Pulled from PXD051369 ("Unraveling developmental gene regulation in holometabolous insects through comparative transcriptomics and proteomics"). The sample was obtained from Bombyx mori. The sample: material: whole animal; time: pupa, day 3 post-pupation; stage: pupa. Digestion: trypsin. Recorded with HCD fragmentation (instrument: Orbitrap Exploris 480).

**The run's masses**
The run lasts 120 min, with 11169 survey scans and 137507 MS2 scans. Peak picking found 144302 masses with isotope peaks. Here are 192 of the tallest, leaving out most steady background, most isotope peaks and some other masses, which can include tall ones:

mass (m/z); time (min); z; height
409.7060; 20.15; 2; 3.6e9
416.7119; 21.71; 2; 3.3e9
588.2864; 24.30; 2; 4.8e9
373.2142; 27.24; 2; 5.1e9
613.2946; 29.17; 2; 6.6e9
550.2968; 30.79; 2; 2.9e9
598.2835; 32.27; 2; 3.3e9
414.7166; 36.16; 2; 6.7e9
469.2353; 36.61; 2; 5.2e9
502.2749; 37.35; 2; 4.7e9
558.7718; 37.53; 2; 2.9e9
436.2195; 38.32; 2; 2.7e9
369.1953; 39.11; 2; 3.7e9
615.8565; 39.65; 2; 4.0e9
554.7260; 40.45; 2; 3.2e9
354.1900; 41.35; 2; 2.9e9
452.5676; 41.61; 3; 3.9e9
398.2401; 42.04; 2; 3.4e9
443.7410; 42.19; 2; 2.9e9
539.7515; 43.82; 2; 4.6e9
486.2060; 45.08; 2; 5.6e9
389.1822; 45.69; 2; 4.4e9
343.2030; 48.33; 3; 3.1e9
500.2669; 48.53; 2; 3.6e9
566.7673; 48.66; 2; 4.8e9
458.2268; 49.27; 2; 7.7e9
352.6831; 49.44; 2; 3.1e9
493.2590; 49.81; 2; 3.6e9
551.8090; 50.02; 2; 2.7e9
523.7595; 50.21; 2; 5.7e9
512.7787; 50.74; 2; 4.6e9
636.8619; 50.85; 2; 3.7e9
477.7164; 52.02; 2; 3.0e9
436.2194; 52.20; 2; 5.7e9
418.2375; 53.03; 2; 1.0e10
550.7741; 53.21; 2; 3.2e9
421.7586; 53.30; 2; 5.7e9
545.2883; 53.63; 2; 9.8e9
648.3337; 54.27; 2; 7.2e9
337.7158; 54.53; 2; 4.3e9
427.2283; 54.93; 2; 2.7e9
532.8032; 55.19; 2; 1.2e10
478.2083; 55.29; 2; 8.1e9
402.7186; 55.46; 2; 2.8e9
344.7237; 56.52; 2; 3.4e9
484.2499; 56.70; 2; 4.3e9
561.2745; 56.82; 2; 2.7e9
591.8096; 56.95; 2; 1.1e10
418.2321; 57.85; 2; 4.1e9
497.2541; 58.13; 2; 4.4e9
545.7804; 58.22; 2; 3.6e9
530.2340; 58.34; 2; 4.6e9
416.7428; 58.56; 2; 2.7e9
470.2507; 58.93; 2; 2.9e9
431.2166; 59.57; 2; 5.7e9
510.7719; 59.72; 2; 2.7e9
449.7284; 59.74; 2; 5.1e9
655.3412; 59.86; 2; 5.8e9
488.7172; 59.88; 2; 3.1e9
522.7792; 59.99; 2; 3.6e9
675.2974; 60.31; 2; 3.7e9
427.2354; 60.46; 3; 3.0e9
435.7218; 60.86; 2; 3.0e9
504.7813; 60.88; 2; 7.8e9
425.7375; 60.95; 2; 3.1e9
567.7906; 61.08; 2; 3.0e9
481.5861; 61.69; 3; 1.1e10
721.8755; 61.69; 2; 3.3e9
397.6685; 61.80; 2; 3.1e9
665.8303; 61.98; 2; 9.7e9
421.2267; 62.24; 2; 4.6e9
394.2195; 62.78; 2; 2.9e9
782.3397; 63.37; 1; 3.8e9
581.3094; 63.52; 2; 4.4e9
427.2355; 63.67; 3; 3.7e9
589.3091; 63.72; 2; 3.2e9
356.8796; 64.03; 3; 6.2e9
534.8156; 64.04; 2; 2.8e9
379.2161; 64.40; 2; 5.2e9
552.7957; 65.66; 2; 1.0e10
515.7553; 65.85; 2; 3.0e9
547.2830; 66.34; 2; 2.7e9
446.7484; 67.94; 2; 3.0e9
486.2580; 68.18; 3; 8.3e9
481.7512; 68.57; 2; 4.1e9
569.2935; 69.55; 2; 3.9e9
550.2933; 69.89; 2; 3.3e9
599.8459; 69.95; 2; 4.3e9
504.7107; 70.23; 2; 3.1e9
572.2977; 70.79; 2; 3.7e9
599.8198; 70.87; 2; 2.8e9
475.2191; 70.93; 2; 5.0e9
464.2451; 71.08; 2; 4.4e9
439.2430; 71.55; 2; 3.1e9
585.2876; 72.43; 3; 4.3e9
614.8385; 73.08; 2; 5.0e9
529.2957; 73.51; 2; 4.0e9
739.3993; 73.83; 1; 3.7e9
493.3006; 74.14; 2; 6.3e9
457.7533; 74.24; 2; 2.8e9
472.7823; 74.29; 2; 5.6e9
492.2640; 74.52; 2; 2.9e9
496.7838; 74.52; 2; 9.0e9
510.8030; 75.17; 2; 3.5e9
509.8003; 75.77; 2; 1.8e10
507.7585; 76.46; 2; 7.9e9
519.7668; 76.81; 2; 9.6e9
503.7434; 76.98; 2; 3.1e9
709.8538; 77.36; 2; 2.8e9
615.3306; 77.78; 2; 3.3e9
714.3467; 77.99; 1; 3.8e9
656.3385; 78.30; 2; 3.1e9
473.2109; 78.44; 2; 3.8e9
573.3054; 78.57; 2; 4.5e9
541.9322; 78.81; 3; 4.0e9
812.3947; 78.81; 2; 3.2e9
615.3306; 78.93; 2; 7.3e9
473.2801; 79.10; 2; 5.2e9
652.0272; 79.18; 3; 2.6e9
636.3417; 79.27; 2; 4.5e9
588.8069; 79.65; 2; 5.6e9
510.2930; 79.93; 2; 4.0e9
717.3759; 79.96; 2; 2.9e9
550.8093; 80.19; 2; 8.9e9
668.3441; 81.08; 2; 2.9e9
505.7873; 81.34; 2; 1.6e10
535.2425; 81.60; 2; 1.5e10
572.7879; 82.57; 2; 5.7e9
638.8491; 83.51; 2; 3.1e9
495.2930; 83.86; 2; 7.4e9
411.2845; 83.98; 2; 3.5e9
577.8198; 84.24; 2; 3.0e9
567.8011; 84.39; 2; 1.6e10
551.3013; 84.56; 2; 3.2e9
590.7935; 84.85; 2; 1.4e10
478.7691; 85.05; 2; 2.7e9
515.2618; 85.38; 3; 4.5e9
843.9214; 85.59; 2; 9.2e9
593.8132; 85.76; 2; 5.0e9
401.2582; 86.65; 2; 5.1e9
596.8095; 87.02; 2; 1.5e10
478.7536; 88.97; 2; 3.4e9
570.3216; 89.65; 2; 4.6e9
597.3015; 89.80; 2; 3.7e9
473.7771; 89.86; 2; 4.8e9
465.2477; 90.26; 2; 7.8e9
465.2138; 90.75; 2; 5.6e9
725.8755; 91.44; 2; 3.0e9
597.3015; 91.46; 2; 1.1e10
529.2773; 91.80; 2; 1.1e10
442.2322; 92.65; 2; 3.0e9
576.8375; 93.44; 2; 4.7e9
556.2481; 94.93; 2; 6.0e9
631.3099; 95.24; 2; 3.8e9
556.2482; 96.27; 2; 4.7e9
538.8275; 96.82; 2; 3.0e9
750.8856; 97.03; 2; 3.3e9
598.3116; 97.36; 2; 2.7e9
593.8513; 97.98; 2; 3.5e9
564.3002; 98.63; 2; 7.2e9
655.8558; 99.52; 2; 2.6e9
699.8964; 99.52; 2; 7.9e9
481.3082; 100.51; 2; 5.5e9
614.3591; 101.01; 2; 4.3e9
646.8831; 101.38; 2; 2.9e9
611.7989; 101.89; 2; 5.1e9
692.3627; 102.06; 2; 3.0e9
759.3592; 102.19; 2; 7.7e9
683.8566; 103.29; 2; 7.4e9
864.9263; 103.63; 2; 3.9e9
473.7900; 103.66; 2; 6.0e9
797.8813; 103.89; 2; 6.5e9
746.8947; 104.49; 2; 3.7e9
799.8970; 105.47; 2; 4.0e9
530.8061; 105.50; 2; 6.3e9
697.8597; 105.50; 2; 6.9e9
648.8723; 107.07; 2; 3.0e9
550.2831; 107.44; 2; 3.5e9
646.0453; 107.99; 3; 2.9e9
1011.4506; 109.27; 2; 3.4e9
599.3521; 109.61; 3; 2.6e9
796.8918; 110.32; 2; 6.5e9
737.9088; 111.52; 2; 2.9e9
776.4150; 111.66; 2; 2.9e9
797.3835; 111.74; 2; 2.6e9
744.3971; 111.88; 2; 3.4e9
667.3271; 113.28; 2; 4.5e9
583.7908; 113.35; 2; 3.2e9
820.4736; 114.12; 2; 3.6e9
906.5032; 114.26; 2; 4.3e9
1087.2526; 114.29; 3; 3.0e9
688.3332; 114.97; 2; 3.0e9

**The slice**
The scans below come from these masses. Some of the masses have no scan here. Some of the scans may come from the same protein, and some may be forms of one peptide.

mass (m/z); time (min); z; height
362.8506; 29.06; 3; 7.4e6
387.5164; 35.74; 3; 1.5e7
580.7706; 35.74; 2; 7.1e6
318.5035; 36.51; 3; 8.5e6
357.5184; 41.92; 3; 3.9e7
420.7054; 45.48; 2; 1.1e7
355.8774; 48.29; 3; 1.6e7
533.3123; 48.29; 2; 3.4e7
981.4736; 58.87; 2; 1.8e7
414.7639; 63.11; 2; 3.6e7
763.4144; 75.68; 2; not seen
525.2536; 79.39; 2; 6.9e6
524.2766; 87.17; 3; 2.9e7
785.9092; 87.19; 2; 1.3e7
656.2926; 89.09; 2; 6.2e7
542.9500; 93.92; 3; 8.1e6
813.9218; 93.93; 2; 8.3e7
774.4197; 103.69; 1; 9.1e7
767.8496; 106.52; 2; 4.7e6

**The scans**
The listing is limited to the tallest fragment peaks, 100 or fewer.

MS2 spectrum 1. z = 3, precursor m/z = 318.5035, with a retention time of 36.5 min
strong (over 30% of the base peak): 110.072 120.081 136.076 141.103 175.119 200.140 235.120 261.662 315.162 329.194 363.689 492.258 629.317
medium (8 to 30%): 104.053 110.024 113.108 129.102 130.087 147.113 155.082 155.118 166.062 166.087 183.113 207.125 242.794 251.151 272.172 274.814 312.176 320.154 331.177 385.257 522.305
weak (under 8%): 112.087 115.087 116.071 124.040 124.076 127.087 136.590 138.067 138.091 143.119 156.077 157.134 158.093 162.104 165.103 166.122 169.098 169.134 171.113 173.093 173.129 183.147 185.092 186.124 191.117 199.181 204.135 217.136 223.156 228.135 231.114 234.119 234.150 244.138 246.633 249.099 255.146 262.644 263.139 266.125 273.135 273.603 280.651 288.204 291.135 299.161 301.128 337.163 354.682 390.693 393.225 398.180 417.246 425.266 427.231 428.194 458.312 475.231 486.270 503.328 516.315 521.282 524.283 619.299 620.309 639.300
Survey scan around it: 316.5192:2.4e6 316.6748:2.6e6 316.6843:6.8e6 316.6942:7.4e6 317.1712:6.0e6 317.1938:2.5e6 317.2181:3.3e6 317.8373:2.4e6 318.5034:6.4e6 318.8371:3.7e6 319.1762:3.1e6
Annotation: H immonium (110.072) | R-NH3 immonium (112.087) | GP-CO internal (127.087) | Y immonium (136.076) | y2²⁺ (136.590) | GP internal (155.082) | y1-NH3 (158.093) | y3²⁺ (165.103) | y1 (175.119) | a2 (200.140) | PH-CO internal (207.125) | b2 (228.135) | PH internal (235.120) | y6³⁺ (242.794) | y4²⁺ (246.633) | y2-NH3 (255.146) | y2 (272.172) | HY-CO internal (273.135) | HY internal (301.128) | y5²⁺ (315.162) | y3 (329.194) | y6²⁺ (363.689) | PHY internal (398.180) | y4-NH3 (475.231) | y4 (492.258) | y5 (629.317)
Proposed peptides:
1. NLPHYGPR: almost certain, 99%
From: Microtubule-actin cross-linking factor 1 (A0A8R2M5C6)

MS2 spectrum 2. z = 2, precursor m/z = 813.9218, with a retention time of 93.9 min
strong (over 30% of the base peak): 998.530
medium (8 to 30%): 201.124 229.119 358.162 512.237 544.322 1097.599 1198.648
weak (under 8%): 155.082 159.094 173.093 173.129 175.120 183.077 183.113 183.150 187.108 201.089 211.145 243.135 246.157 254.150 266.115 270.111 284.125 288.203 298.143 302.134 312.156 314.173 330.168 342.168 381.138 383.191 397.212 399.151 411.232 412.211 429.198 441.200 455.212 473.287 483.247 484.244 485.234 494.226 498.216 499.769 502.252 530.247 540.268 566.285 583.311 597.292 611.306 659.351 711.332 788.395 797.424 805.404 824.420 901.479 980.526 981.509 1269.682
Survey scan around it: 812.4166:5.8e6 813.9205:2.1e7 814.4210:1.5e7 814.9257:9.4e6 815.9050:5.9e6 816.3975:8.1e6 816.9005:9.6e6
Annotation: AT-H2O internal (155.082) | AT internal (173.093) | y1 (175.120) | EA-H2O internal (183.077) | PL-CO internal (183.150) | EA internal (201.089) | a2 (201.124) | PL internal (211.145) | b2 (229.119) | LE internal (243.135) | EAT-H2O internal (284.125) | y2 (288.203) | EAT internal (302.134) | LEA internal (314.173) | a3 (330.168) | b3 (358.162) | b4 (429.198) | PLED internal (455.212) | y4 (473.287) | y9²⁺ (499.769) | a5 (502.252) | b5-H2O (512.237) | b5 (530.247) | y5 (544.322) | PLEDAA internal (597.292) | b6-H2O (611.306) | y6 (659.351) | y7 (788.395) | prec-NH3²⁺ (805.404) | y8 (901.479) | y9-H2O (980.526) | y9-NH3 (981.509) | y9 (998.530) | y10 (1097.599) | y11 (1198.648) | y12 (1269.682)
Proposed peptides:
1. DLEATVPLEDAANIR: almost certain, 99%
From: Microtubule-actin cross-linking factor 1 (A0A8R2M5C6)

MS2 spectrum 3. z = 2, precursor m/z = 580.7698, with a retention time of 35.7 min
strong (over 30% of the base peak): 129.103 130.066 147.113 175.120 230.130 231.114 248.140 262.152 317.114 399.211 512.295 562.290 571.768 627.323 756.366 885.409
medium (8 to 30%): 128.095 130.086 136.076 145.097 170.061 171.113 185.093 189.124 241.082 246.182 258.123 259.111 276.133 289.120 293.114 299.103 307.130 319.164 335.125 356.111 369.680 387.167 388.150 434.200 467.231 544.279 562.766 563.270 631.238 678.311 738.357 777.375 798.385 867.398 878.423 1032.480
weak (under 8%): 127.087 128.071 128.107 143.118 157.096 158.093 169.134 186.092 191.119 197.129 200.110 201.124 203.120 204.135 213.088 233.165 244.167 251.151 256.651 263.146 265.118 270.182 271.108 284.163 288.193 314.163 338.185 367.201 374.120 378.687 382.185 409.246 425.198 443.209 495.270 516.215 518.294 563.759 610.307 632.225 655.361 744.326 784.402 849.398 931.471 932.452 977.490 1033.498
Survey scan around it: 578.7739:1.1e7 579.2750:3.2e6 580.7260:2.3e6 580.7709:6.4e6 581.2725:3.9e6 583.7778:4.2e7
Annotation: y1-NH3 (158.093) | y1 (175.120) | a2 (248.140) | LH internal (251.151) | y4²⁺ (256.651) | b2-H2O (258.123) | b2-NH3 (259.111) | y2 (262.152) | b2 (276.133) | y5²⁺ (314.163) | LHS internal (338.185) | EED-H2O internal (356.111) | y6-H2O²⁺ (369.680) | EED internal (374.120) | y6²⁺ (378.687) | y3-NH3 (382.185) | b3-H2O (387.167) | b3-NH3 (388.150) | y3 (399.211) | y7-H2O²⁺ (434.200) | y7²⁺ (443.209) | y4-NH3 (495.270) | y4 (512.295) | b4-H2O (516.215) | prec-H2O²⁺ (571.768) | y5 (627.323) | b5-H2O (631.238) | b5-NH3 (632.225) | y6-H2O (738.357) | b6-H2O (744.326) | y6 (756.366) | y7-H2O (867.398) | y7 (885.409) | y8 (1032.480)
Proposed peptides:
1. QFEEDLHSR: almost certain, 99%
From: Microtubule-actin cross-linking factor 1 (A0A8R2M5C6)

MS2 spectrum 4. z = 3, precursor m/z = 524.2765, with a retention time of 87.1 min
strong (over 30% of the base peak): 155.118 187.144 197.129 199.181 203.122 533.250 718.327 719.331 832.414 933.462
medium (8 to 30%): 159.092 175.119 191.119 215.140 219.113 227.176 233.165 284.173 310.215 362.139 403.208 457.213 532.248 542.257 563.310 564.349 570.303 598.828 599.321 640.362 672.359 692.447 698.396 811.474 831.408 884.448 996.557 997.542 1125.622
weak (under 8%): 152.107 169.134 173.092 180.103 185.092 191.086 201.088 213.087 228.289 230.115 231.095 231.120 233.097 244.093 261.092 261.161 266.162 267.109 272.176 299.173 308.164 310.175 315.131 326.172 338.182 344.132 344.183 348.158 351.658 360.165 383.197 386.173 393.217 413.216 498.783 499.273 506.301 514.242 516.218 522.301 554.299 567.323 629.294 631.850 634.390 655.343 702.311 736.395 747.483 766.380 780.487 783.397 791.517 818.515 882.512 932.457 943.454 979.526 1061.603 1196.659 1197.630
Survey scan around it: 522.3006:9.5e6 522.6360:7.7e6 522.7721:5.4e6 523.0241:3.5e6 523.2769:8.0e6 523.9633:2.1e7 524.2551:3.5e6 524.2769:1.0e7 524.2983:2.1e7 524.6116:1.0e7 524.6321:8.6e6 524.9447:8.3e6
Annotation: a2 (203.122) | b2 (231.120) | y2-H2O (266.162) | y2 (284.173) | b3 (360.165) | y6-H2O²⁺ (383.197) | y3 (413.216) | y8²⁺ (499.273) | y4 (542.257) | y5 (655.343) | y6-NH3 (766.380) | y6 (783.397) | y7 (884.448) | y8-H2O (979.526) | y8 (997.542)
Proposed peptides:
1. VMETLLTQIEEHK: highly likely, 90%
From: Microtubule-actin cross-linking factor 1 (A0A8R2M5C6)

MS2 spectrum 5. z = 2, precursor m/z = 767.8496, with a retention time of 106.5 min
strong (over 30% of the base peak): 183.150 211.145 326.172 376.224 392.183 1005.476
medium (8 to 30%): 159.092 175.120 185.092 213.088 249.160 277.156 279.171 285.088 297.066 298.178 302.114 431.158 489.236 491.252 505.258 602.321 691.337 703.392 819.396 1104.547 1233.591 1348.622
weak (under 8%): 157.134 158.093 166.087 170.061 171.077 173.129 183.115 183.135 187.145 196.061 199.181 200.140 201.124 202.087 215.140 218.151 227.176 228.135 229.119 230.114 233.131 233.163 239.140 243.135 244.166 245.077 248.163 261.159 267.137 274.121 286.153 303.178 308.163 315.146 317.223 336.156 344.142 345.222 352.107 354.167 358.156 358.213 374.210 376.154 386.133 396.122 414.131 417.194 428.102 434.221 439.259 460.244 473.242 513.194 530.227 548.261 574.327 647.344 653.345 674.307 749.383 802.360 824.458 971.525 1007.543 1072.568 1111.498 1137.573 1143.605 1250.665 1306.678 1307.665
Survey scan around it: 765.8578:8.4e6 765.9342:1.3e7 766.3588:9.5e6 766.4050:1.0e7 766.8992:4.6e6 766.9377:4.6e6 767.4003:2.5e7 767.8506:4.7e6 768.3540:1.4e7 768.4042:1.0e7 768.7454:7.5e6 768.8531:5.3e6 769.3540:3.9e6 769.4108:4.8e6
Annotation: y1-NH3 (158.093) | W immonium (159.092) | y1 (175.120) | a2 (274.121) | y2-NH3 (286.153) | b2 (302.114) | y2 (303.178) | y3-NH3 (417.194) | b3 (431.158) | y3 (434.221) | y4 (505.258) | b4 (530.227) | y5-NH3 (674.307) | y5 (691.337) | y6 (819.396) | y7 (1005.476) | y8 (1104.547) | y9 (1233.591) | y10 (1348.622)
Proposed peptides:
1. WDEVWQWAMQR: almost certain, 99%
From: Microtubule-actin cross-linking factor 1 (A0A8R2M5C6)

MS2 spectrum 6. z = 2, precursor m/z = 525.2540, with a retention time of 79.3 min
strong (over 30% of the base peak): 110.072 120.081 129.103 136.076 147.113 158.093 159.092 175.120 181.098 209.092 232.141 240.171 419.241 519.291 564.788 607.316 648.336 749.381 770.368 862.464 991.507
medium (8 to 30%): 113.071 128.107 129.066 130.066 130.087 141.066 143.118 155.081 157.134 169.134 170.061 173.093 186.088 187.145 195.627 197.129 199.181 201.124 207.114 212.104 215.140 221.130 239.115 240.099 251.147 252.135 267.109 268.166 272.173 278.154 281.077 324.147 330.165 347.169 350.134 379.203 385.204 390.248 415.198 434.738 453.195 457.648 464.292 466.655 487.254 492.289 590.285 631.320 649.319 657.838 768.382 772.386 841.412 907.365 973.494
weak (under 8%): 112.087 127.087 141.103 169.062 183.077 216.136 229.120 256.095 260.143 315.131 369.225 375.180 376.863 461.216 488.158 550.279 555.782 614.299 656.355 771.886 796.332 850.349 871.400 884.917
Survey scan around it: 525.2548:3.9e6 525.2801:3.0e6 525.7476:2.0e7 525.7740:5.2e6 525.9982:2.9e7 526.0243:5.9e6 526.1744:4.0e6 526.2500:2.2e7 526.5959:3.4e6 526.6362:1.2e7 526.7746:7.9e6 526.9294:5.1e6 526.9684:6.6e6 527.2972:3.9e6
Annotation: y1-H2O (129.103) | y1-NH3 (130.087) | Y immonium (136.076) | y1 (147.113) | a2 (181.098) | b2 (209.092) | a3 (252.135) | y2-H2O (260.143) | y2 (278.154) | y3 (379.203) | y8-NH3²⁺ (461.216) | y4 (492.289) | y5-NH3 (590.285) | y5 (607.316) | y6 (770.368) | y7 (841.412)
Proposed peptides:
1. [-17.0265]-QPAYDLTMK: almost certain, 99%
From: Microtubule-actin cross-linking factor 1 (A0A8R2M5C6)

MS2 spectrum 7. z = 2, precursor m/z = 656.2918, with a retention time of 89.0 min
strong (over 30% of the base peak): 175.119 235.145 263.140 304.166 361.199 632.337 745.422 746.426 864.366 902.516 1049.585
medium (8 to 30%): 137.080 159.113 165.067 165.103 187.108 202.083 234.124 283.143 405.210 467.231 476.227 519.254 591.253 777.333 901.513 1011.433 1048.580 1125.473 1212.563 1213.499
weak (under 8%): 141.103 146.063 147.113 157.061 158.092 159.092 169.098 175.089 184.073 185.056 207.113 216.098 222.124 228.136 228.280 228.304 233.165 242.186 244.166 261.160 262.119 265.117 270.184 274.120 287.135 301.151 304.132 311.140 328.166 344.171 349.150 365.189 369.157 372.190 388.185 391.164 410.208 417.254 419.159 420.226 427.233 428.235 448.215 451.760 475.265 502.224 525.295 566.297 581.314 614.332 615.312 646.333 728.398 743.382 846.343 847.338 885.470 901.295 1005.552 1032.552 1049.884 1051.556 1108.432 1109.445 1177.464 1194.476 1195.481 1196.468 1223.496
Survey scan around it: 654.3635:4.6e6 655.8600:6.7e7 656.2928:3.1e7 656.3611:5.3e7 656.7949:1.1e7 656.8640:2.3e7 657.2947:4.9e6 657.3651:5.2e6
Annotation: y1-NH3 (158.092) | W immonium (159.092) | a2 (159.113) | b2-H2O (169.098) | y1 (175.119) | b2 (187.108) | b3-H2O (283.143) | b3 (301.151) | y2-NH3 (344.171) | SNF internal (349.150) | y2 (361.199) | a4 (420.226) | b4 (448.215) | y3 (476.227) | y4 (591.253) | y5 (777.333) | y6-NH3 (847.338) | y6 (864.366) | y7 (1011.433) | y8 (1125.473) | y9-NH3 (1195.481)
Proposed peptides:
1. VSNFSWDDWR: almost certain, 99%
From: Microtubule-actin cross-linking factor 1 (A0A8R2M5C6)

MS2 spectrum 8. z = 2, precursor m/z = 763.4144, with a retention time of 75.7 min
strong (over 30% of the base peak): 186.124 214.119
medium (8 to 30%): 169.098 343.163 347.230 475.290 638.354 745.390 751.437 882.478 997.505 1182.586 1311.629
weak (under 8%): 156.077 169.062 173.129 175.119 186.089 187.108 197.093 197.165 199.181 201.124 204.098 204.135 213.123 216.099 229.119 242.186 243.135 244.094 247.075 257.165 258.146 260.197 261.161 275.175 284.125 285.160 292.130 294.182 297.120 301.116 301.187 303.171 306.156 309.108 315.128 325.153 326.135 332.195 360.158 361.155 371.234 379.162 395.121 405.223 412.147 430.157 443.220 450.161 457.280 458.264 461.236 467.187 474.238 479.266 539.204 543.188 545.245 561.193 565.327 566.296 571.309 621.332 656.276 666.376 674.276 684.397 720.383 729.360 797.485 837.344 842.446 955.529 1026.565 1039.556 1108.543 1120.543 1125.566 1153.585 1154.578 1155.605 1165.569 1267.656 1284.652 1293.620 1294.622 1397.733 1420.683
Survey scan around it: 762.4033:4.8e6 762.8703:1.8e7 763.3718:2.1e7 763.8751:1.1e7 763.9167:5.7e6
Annotation: b2 (242.186) | y2 (294.182) | b3 (371.234) | y4 (479.266) | y5 (566.296) | b5 (571.309) | b6-H2O (666.376) | b6 (684.397) | y6 (729.360) | b7 (797.485) | y7 (842.446) | y8 (955.529) | y9 (1026.565) | y10 (1155.605) | y11 (1284.652) | y12 (1397.733)
Proposed peptides:
1. KLEEALLYSGQFK: highly likely, 90%
From: Microtubule-actin cross-linking factor 1 (A0A8R2M5C6)
Further peaks fit a co-eluting peptide: NVEGQDMLYQSLK, charge 2, m/z 762.87; its peaks: b2 (214.119) | y2 (260.197) | b3 (343.163) | y3 (347.230) | y4 (475.290) | y5 (638.354) | y6 (751.437) | y7 (882.478) | y8 (997.505) | y9 (1125.566) | y10 (1182.586) | y11 (1311.629)

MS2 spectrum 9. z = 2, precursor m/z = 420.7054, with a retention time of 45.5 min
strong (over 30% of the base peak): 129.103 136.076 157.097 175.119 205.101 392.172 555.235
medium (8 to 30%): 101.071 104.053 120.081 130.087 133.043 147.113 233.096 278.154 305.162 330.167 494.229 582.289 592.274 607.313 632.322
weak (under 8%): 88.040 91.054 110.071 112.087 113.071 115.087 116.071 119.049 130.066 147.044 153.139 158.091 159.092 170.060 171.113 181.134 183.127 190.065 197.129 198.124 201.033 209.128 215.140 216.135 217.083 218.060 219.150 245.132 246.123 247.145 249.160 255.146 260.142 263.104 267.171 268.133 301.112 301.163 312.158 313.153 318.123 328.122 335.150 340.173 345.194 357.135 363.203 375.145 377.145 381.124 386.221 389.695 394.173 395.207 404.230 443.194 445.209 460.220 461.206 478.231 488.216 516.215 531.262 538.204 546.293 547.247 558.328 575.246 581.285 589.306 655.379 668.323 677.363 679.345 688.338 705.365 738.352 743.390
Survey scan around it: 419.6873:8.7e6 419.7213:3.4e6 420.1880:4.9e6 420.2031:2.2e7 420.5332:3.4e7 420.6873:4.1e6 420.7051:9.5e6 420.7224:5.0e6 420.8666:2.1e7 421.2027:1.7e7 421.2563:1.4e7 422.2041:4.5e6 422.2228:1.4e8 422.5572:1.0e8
Annotation: D immonium (88.040) | M immonium (104.053) | y1-H2O (129.103) | y1-NH3 (130.087) | y1 (147.113) | a2 (205.101) | b2 (233.096) | y2-H2O (260.142) | y2 (278.154) | y4 (494.229) | y5-H2O (589.306) | y5 (607.313) | y6 (738.352)
Proposed peptides:
1. TMITDMK selected as M+1: almost certain, 98%
From: Microtubule-actin cross-linking factor 1 (A0A8R2M5C6)

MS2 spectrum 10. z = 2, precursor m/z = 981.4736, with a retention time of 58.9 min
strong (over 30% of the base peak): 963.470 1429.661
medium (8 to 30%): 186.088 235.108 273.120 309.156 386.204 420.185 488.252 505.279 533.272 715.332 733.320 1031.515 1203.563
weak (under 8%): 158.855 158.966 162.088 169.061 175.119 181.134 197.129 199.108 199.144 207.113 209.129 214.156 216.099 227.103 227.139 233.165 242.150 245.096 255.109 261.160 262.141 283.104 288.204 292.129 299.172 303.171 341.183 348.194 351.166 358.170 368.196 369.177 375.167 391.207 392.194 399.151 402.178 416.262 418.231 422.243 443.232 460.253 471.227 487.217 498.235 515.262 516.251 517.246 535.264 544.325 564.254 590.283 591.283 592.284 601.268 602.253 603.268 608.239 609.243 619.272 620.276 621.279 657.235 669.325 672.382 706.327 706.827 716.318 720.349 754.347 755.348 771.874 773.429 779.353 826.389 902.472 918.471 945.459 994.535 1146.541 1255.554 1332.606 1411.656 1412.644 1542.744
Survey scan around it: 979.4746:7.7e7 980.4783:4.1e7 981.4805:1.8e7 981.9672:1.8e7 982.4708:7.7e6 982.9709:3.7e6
Annotation: y1 (175.119) | GQ internal (186.088) | PE-CO internal (199.108) | a2 (207.113) | QL-CO internal (214.156) | PE internal (227.103) | b2 (235.108) | QL internal (242.150) | SGQ-H2O internal (255.109) | SGQ internal (273.120) | y2 (288.204) | b3 (292.129) | GQL internal (299.172) | SGQL internal (386.204) | a4 (392.194) | PEGD internal (399.151) | b4-H2O (402.178) | y3 (416.262) | b4 (420.185) | ETQQ internal (487.217) | a5 (505.279) | b5-H2O (515.262) | b5 (533.272) | y4 (544.325) | PEGDEE internal (657.235) | y5 (672.382) | y12-H2O²⁺ (706.327) | y12-NH3²⁺ (706.827) | y12²⁺ (715.332) | y13²⁺ (771.874) | y6 (773.429) | y7 (902.472) | y8 (1031.515) | y9 (1146.541) | y10 (1203.563) | y11 (1332.606) | y12-H2O (1411.656) | y12-NH3 (1412.644) | y12 (1429.661) | y13 (1542.744)
Proposed peptides:
1. FSGQLPEGDEETQQQIR: highly likely, 90%
From: Microtubule-actin cross-linking factor 1 (A0A8R2M5C6)

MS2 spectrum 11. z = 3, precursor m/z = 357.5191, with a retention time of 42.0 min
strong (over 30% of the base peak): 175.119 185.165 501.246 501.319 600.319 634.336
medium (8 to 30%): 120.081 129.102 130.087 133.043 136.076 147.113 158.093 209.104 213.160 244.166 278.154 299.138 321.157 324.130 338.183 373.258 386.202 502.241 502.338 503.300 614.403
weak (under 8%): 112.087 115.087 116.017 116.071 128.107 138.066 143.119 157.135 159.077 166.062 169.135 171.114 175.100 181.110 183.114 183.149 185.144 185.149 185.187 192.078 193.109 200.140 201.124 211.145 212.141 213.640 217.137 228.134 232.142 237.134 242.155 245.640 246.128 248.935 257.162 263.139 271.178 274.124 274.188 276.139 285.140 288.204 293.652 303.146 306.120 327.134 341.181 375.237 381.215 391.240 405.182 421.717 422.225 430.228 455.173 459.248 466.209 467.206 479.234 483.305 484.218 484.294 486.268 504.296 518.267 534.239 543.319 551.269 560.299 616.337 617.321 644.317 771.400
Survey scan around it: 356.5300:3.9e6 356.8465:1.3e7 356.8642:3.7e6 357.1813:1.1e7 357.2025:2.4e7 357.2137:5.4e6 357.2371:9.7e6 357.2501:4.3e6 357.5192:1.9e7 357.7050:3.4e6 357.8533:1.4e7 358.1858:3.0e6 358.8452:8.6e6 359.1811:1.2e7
Annotation: R-NH3 immonium (112.087) | y1-NH3 (158.093) | y1 (175.119) | a2 (201.124) | y2-NH3 (271.178) | y2 (288.204) | y3 (375.237) | y6²⁺ (386.202) | y7²⁺ (421.717) | y8²⁺ (479.234) | y4-NH3 (486.268) | y4 (503.300) | y5 (634.336) | y6 (771.400)
Proposed peptides:
1. LDAHMQSLR: almost certain, 99%
From: Microtubule-actin cross-linking factor 1 (A0A8R2M5C6)
Further peaks fit a co-eluting peptide: M[+15.9949]KELC[+57.0215]IMK, charge 3, m/z 356.85; its peaks: y1 (147.113) | b2 (276.139) | y2 (278.154) | y3 (391.240) | b3 (405.182) | b4 (518.267) | y4 (551.269)

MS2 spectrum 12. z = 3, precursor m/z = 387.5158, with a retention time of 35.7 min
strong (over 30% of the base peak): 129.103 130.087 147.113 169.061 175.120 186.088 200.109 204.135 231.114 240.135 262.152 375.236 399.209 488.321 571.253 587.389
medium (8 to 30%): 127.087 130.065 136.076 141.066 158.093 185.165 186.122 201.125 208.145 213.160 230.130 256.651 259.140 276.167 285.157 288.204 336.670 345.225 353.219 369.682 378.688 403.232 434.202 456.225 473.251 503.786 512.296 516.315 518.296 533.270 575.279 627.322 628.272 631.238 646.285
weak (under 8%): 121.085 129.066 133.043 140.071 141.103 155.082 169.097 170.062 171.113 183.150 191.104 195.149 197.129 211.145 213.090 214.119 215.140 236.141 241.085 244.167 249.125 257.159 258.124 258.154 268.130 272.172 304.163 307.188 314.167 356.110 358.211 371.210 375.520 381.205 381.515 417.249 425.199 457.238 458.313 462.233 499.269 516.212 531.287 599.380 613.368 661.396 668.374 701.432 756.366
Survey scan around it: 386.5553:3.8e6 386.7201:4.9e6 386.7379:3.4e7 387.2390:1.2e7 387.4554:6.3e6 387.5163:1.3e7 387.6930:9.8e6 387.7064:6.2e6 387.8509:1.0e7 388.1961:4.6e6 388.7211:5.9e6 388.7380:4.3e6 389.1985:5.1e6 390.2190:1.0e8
Same neutral mass as scan 3, at another charge and at about the same time. The peaks in common include scan 3's y2, y3, y4, y4²⁺, y5, y5²⁺, y6 and y6²⁺.
Annotation: y1-NH3 (158.093) | y1 (175.120) | y3-H2O²⁺ (191.104) | y3²⁺ (200.109) | y4²⁺ (256.651) | b2-H2O (258.124) | y2 (262.152) | y5²⁺ (314.167) | y6-H2O²⁺ (369.682) | y6²⁺ (378.688) | y3-H2O (381.205) | prec-H2O³⁺ (381.515) | y3 (399.209) | y7-H2O²⁺ (434.202) | y4 (512.296) | b4-H2O (516.212) | y5 (627.322) | b5-H2O (631.238) | y6 (756.366)
Proposed peptides:
1. QFEEDLHSR: almost certain, 99%
From: Microtubule-actin cross-linking factor 1 (A0A8R2M5C6)

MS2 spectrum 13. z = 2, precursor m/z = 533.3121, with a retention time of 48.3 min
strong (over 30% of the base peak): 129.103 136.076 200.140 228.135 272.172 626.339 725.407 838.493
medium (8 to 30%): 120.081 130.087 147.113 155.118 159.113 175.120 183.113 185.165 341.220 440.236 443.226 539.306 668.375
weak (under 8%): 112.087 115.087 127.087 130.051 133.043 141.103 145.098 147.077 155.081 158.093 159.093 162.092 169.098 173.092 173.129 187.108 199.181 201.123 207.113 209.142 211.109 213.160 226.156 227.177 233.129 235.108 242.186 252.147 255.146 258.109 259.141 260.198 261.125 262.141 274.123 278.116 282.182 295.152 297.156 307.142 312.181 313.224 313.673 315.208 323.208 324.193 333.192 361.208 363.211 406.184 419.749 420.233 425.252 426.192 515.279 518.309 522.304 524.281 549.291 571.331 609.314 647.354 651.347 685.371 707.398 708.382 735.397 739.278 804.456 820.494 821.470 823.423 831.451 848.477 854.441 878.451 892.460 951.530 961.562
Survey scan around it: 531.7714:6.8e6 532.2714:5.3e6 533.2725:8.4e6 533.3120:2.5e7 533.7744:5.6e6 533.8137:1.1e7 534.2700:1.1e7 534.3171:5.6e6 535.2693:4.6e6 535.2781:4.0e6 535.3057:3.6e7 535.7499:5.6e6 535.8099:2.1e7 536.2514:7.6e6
Annotation: R-NH3 immonium (112.087) | y1-NH3 (158.093) | VS-CO internal (159.113) | VS-H2O internal (169.098) | y1 (175.120) | LV-CO internal (185.165) | VS internal (187.108) | LL-CO internal (199.181) | a2 (200.140) | b2-NH3 (211.109) | LV internal (213.160) | LL internal (227.177) | b2 (228.135) | y2-NH3 (295.152) | y2 (312.181) | a3 (313.224) | y5²⁺ (313.673) | b3-H2O (323.208) | b3-NH3 (324.193) | b3 (341.220) | y6²⁺ (363.211) | y7²⁺ (419.749) | y3 (440.236) | y4 (539.306) | y5-NH3 (609.314) | y5 (626.339) | y6-H2O (707.398) | y6-NH3 (708.382) | y6 (725.407) | y7-NH3 (821.470) | y7 (838.493)
Proposed peptides:
1. NLLVSVQHR: almost certain, 99%
From: Microtubule-actin cross-linking factor 1 (A0A8R2M5C6)

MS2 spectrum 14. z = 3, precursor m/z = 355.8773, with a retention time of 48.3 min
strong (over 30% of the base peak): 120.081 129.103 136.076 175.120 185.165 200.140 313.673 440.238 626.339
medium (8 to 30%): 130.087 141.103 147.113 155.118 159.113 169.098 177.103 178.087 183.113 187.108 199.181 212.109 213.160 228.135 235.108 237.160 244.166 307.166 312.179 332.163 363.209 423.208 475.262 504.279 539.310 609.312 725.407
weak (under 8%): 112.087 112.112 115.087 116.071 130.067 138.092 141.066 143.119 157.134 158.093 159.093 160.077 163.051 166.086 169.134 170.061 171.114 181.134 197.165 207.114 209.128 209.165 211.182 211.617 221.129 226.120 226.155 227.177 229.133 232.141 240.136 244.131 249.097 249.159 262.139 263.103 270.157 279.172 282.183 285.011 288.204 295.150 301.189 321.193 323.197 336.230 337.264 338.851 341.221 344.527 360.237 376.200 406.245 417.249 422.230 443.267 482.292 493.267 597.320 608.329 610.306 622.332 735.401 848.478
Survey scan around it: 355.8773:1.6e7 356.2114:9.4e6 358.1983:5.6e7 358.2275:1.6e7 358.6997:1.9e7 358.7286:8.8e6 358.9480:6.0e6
The same neutral mass as scan 13, at another charge and at about the same time. Shared peaks include scan 13's y1, y2, y3, y4, y5, y5²⁺, y6 and y6²⁺.
Annotation: R-NH3 immonium (112.087) | y1-NH3 (158.093) | y1 (175.120) | a2 (200.140) | y3-NH3²⁺ (212.109) | b2 (228.135) | y4²⁺ (270.157) | y2-NH3 (295.150) | y2 (312.179) | y5²⁺ (313.673) | b3 (341.221) | y6²⁺ (363.209) | y3-H2O (422.230) | y3-NH3 (423.208) | y3 (440.238) | y4 (539.310) | y5-H2O (608.329) | y5-NH3 (609.312) | y5 (626.339) | y6 (725.407)
Proposed peptides:
1. NLLVSVQHR: almost certain, 99%
From: Microtubule-actin cross-linking factor 1 (A0A8R2M5C6)

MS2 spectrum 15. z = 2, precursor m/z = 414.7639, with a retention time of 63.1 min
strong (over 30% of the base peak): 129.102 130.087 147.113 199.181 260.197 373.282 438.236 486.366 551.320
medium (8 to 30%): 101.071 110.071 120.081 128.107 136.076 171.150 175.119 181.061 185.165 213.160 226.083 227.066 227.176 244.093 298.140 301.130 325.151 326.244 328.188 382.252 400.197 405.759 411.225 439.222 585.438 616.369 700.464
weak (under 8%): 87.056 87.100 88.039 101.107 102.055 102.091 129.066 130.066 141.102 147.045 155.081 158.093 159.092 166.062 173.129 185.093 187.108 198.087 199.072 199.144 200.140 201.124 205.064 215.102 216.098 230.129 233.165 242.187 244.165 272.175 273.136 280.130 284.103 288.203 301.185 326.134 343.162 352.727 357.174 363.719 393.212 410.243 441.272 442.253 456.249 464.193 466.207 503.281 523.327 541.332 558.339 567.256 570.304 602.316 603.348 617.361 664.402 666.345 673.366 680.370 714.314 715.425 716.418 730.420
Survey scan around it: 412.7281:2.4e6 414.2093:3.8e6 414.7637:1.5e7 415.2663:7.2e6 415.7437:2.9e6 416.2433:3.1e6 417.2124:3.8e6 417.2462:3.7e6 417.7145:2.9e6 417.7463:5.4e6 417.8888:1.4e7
Annotation: D immonium (88.039) | a1 (101.071) | K immonium (101.107) | y1-H2O (129.102) | y1-NH3 (130.087) | y1 (147.113) | VI-CO internal (185.165) | DV-CO internal (187.108) | IL-CO internal (199.181) | VI internal (213.160) | DV internal (215.102) | a2 (216.098) | b2-H2O (226.083) | b2-NH3 (227.066) | IL internal (227.176) | y2-H2O (242.187) | b2 (244.093) | y2 (260.197) | b3-H2O (325.151) | b3-NH3 (326.134) | VIL internal (326.244) | DVI internal (328.188) | b3 (343.162) | y3 (373.282) | prec-H2O²⁺ (405.759) | b4-H2O (438.236) | b4-NH3 (439.222) | DVIL internal (441.272) | b4 (456.249) | y4 (486.366) | b5-H2O (551.320) | y5 (585.438) | b6-H2O (664.402) | y6 (700.464)
Proposed peptides:
1. QDVILIK: almost certain, 99%
From: Microtubule-actin cross-linking factor 1 (A0A8R2M5C6)

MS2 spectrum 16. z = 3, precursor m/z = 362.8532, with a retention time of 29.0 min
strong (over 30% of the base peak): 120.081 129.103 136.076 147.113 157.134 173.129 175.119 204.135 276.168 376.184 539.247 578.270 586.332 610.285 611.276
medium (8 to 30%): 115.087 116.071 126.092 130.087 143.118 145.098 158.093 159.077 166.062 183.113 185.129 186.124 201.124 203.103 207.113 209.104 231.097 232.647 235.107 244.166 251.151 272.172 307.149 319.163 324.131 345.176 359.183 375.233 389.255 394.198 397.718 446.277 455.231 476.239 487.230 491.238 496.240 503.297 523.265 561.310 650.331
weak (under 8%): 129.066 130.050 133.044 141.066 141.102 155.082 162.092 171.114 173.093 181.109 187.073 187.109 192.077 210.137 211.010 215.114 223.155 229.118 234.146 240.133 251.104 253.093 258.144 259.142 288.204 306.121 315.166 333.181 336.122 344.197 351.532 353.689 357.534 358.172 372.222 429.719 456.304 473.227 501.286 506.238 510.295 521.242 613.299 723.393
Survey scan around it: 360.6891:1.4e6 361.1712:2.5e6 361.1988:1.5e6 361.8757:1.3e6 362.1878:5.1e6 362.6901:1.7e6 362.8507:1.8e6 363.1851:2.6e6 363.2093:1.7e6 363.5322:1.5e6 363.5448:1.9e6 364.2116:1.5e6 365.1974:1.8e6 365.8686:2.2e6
Relative to scan 11, this peptide measures about 16.00 Da heavier. Recurring here: scan 11's y1, y2, y3 and y4. Shifted by that mass, divided by the ion's charge: that scan's y5 to 650.331, y6²⁺ to 394.198, y7²⁺ to 429.719, y8²⁺ to 487.230.
Annotation: y1-NH3 (158.093) | y1 (175.119) | a2 (201.124) | b2 (229.118) | y2 (288.204) | y3 (375.233) | y6²⁺ (394.198) | y7-CH4SO²⁺ (397.718) | y7²⁺ (429.719) | y8-CH4SO²⁺ (455.231) | y8²⁺ (487.230) | y4 (503.297) | y5-CH4SO (586.332) | y5 (650.331) | y6-CH4SO (723.393)
Proposed peptides:
1. LDAHM[+15.9949]QSLR: highly likely, 90%
From: Microtubule-actin cross-linking factor 1 (A0A8R2M5C6)

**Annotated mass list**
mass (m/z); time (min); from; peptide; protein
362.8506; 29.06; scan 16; LDAHM[+15.9949]QSLR; Microtubule-actin cross-linking factor 1 (A0A8R2M5C6)
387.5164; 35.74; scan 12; QFEEDLHSR; Microtubule-actin cross-linking factor 1 (A0A8R2M5C6)
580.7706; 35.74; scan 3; QFEEDLHSR; Microtubule-actin cross-linking factor 1 (A0A8R2M5C6)
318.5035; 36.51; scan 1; NLPHYGPR; Microtubule-actin cross-linking factor 1 (A0A8R2M5C6)
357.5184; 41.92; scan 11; LDAHMQSLR; Microtubule-actin cross-linking factor 1 (A0A8R2M5C6)
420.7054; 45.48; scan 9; TMITDMK selected as M+1; Microtubule-actin cross-linking factor 1 (A0A8R2M5C6)
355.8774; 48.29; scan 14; NLLVSVQHR; Microtubule-actin cross-linking factor 1 (A0A8R2M5C6)
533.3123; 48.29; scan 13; NLLVSVQHR; Microtubule-actin cross-linking factor 1 (A0A8R2M5C6)
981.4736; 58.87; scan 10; FSGQLPEGDEETQQQIR; Microtubule-actin cross-linking factor 1 (A0A8R2M5C6)
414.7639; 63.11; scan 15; QDVILIK; Microtubule-actin cross-linking factor 1 (A0A8R2M5C6)
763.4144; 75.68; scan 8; KLEEALLYSGQFK; Microtubule-actin cross-linking factor 1 (A0A8R2M5C6)
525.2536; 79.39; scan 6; [-17.0265]-QPAYDLTMK; Microtubule-actin cross-linking factor 1 (A0A8R2M5C6)
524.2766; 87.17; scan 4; VMETLLTQIEEHK; Microtubule-actin cross-linking factor 1 (A0A8R2M5C6)
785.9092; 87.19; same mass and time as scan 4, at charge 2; VMETLLTQIEEHK; Microtubule-actin cross-linking factor 1 (A0A8R2M5C6)
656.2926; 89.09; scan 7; VSNFSWDDWR; Microtubule-actin cross-linking factor 1 (A0A8R2M5C6)
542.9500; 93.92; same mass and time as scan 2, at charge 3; DLEATVPLEDAANIR; Microtubule-actin cross-linking factor 1 (A0A8R2M5C6)
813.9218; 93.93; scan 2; DLEATVPLEDAANIR; Microtubule-actin cross-linking factor 1 (A0A8R2M5C6)
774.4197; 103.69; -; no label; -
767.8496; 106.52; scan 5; WDEVWQWAMQR; Microtubule-actin cross-linking factor 1 (A0A8R2M5C6)

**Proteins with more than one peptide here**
- Scans 1, 2, 3, 4, 5, 6, 7, 8, 9, 10, 11, 12, 13, 14, 15 and 16: 13 peptides of Microtubule-actin cross-linking factor 1 (A0A8R2M5C6). These scans cover residues 8311-8323, 8353-8368, 8444-8452, 8471-8477, 8493-8505, 8544-8552, 8565-8579, 8633-8649, 8698-8708, 8712-8720, 8857-8864 and 8916-8925 of its 9504 residues.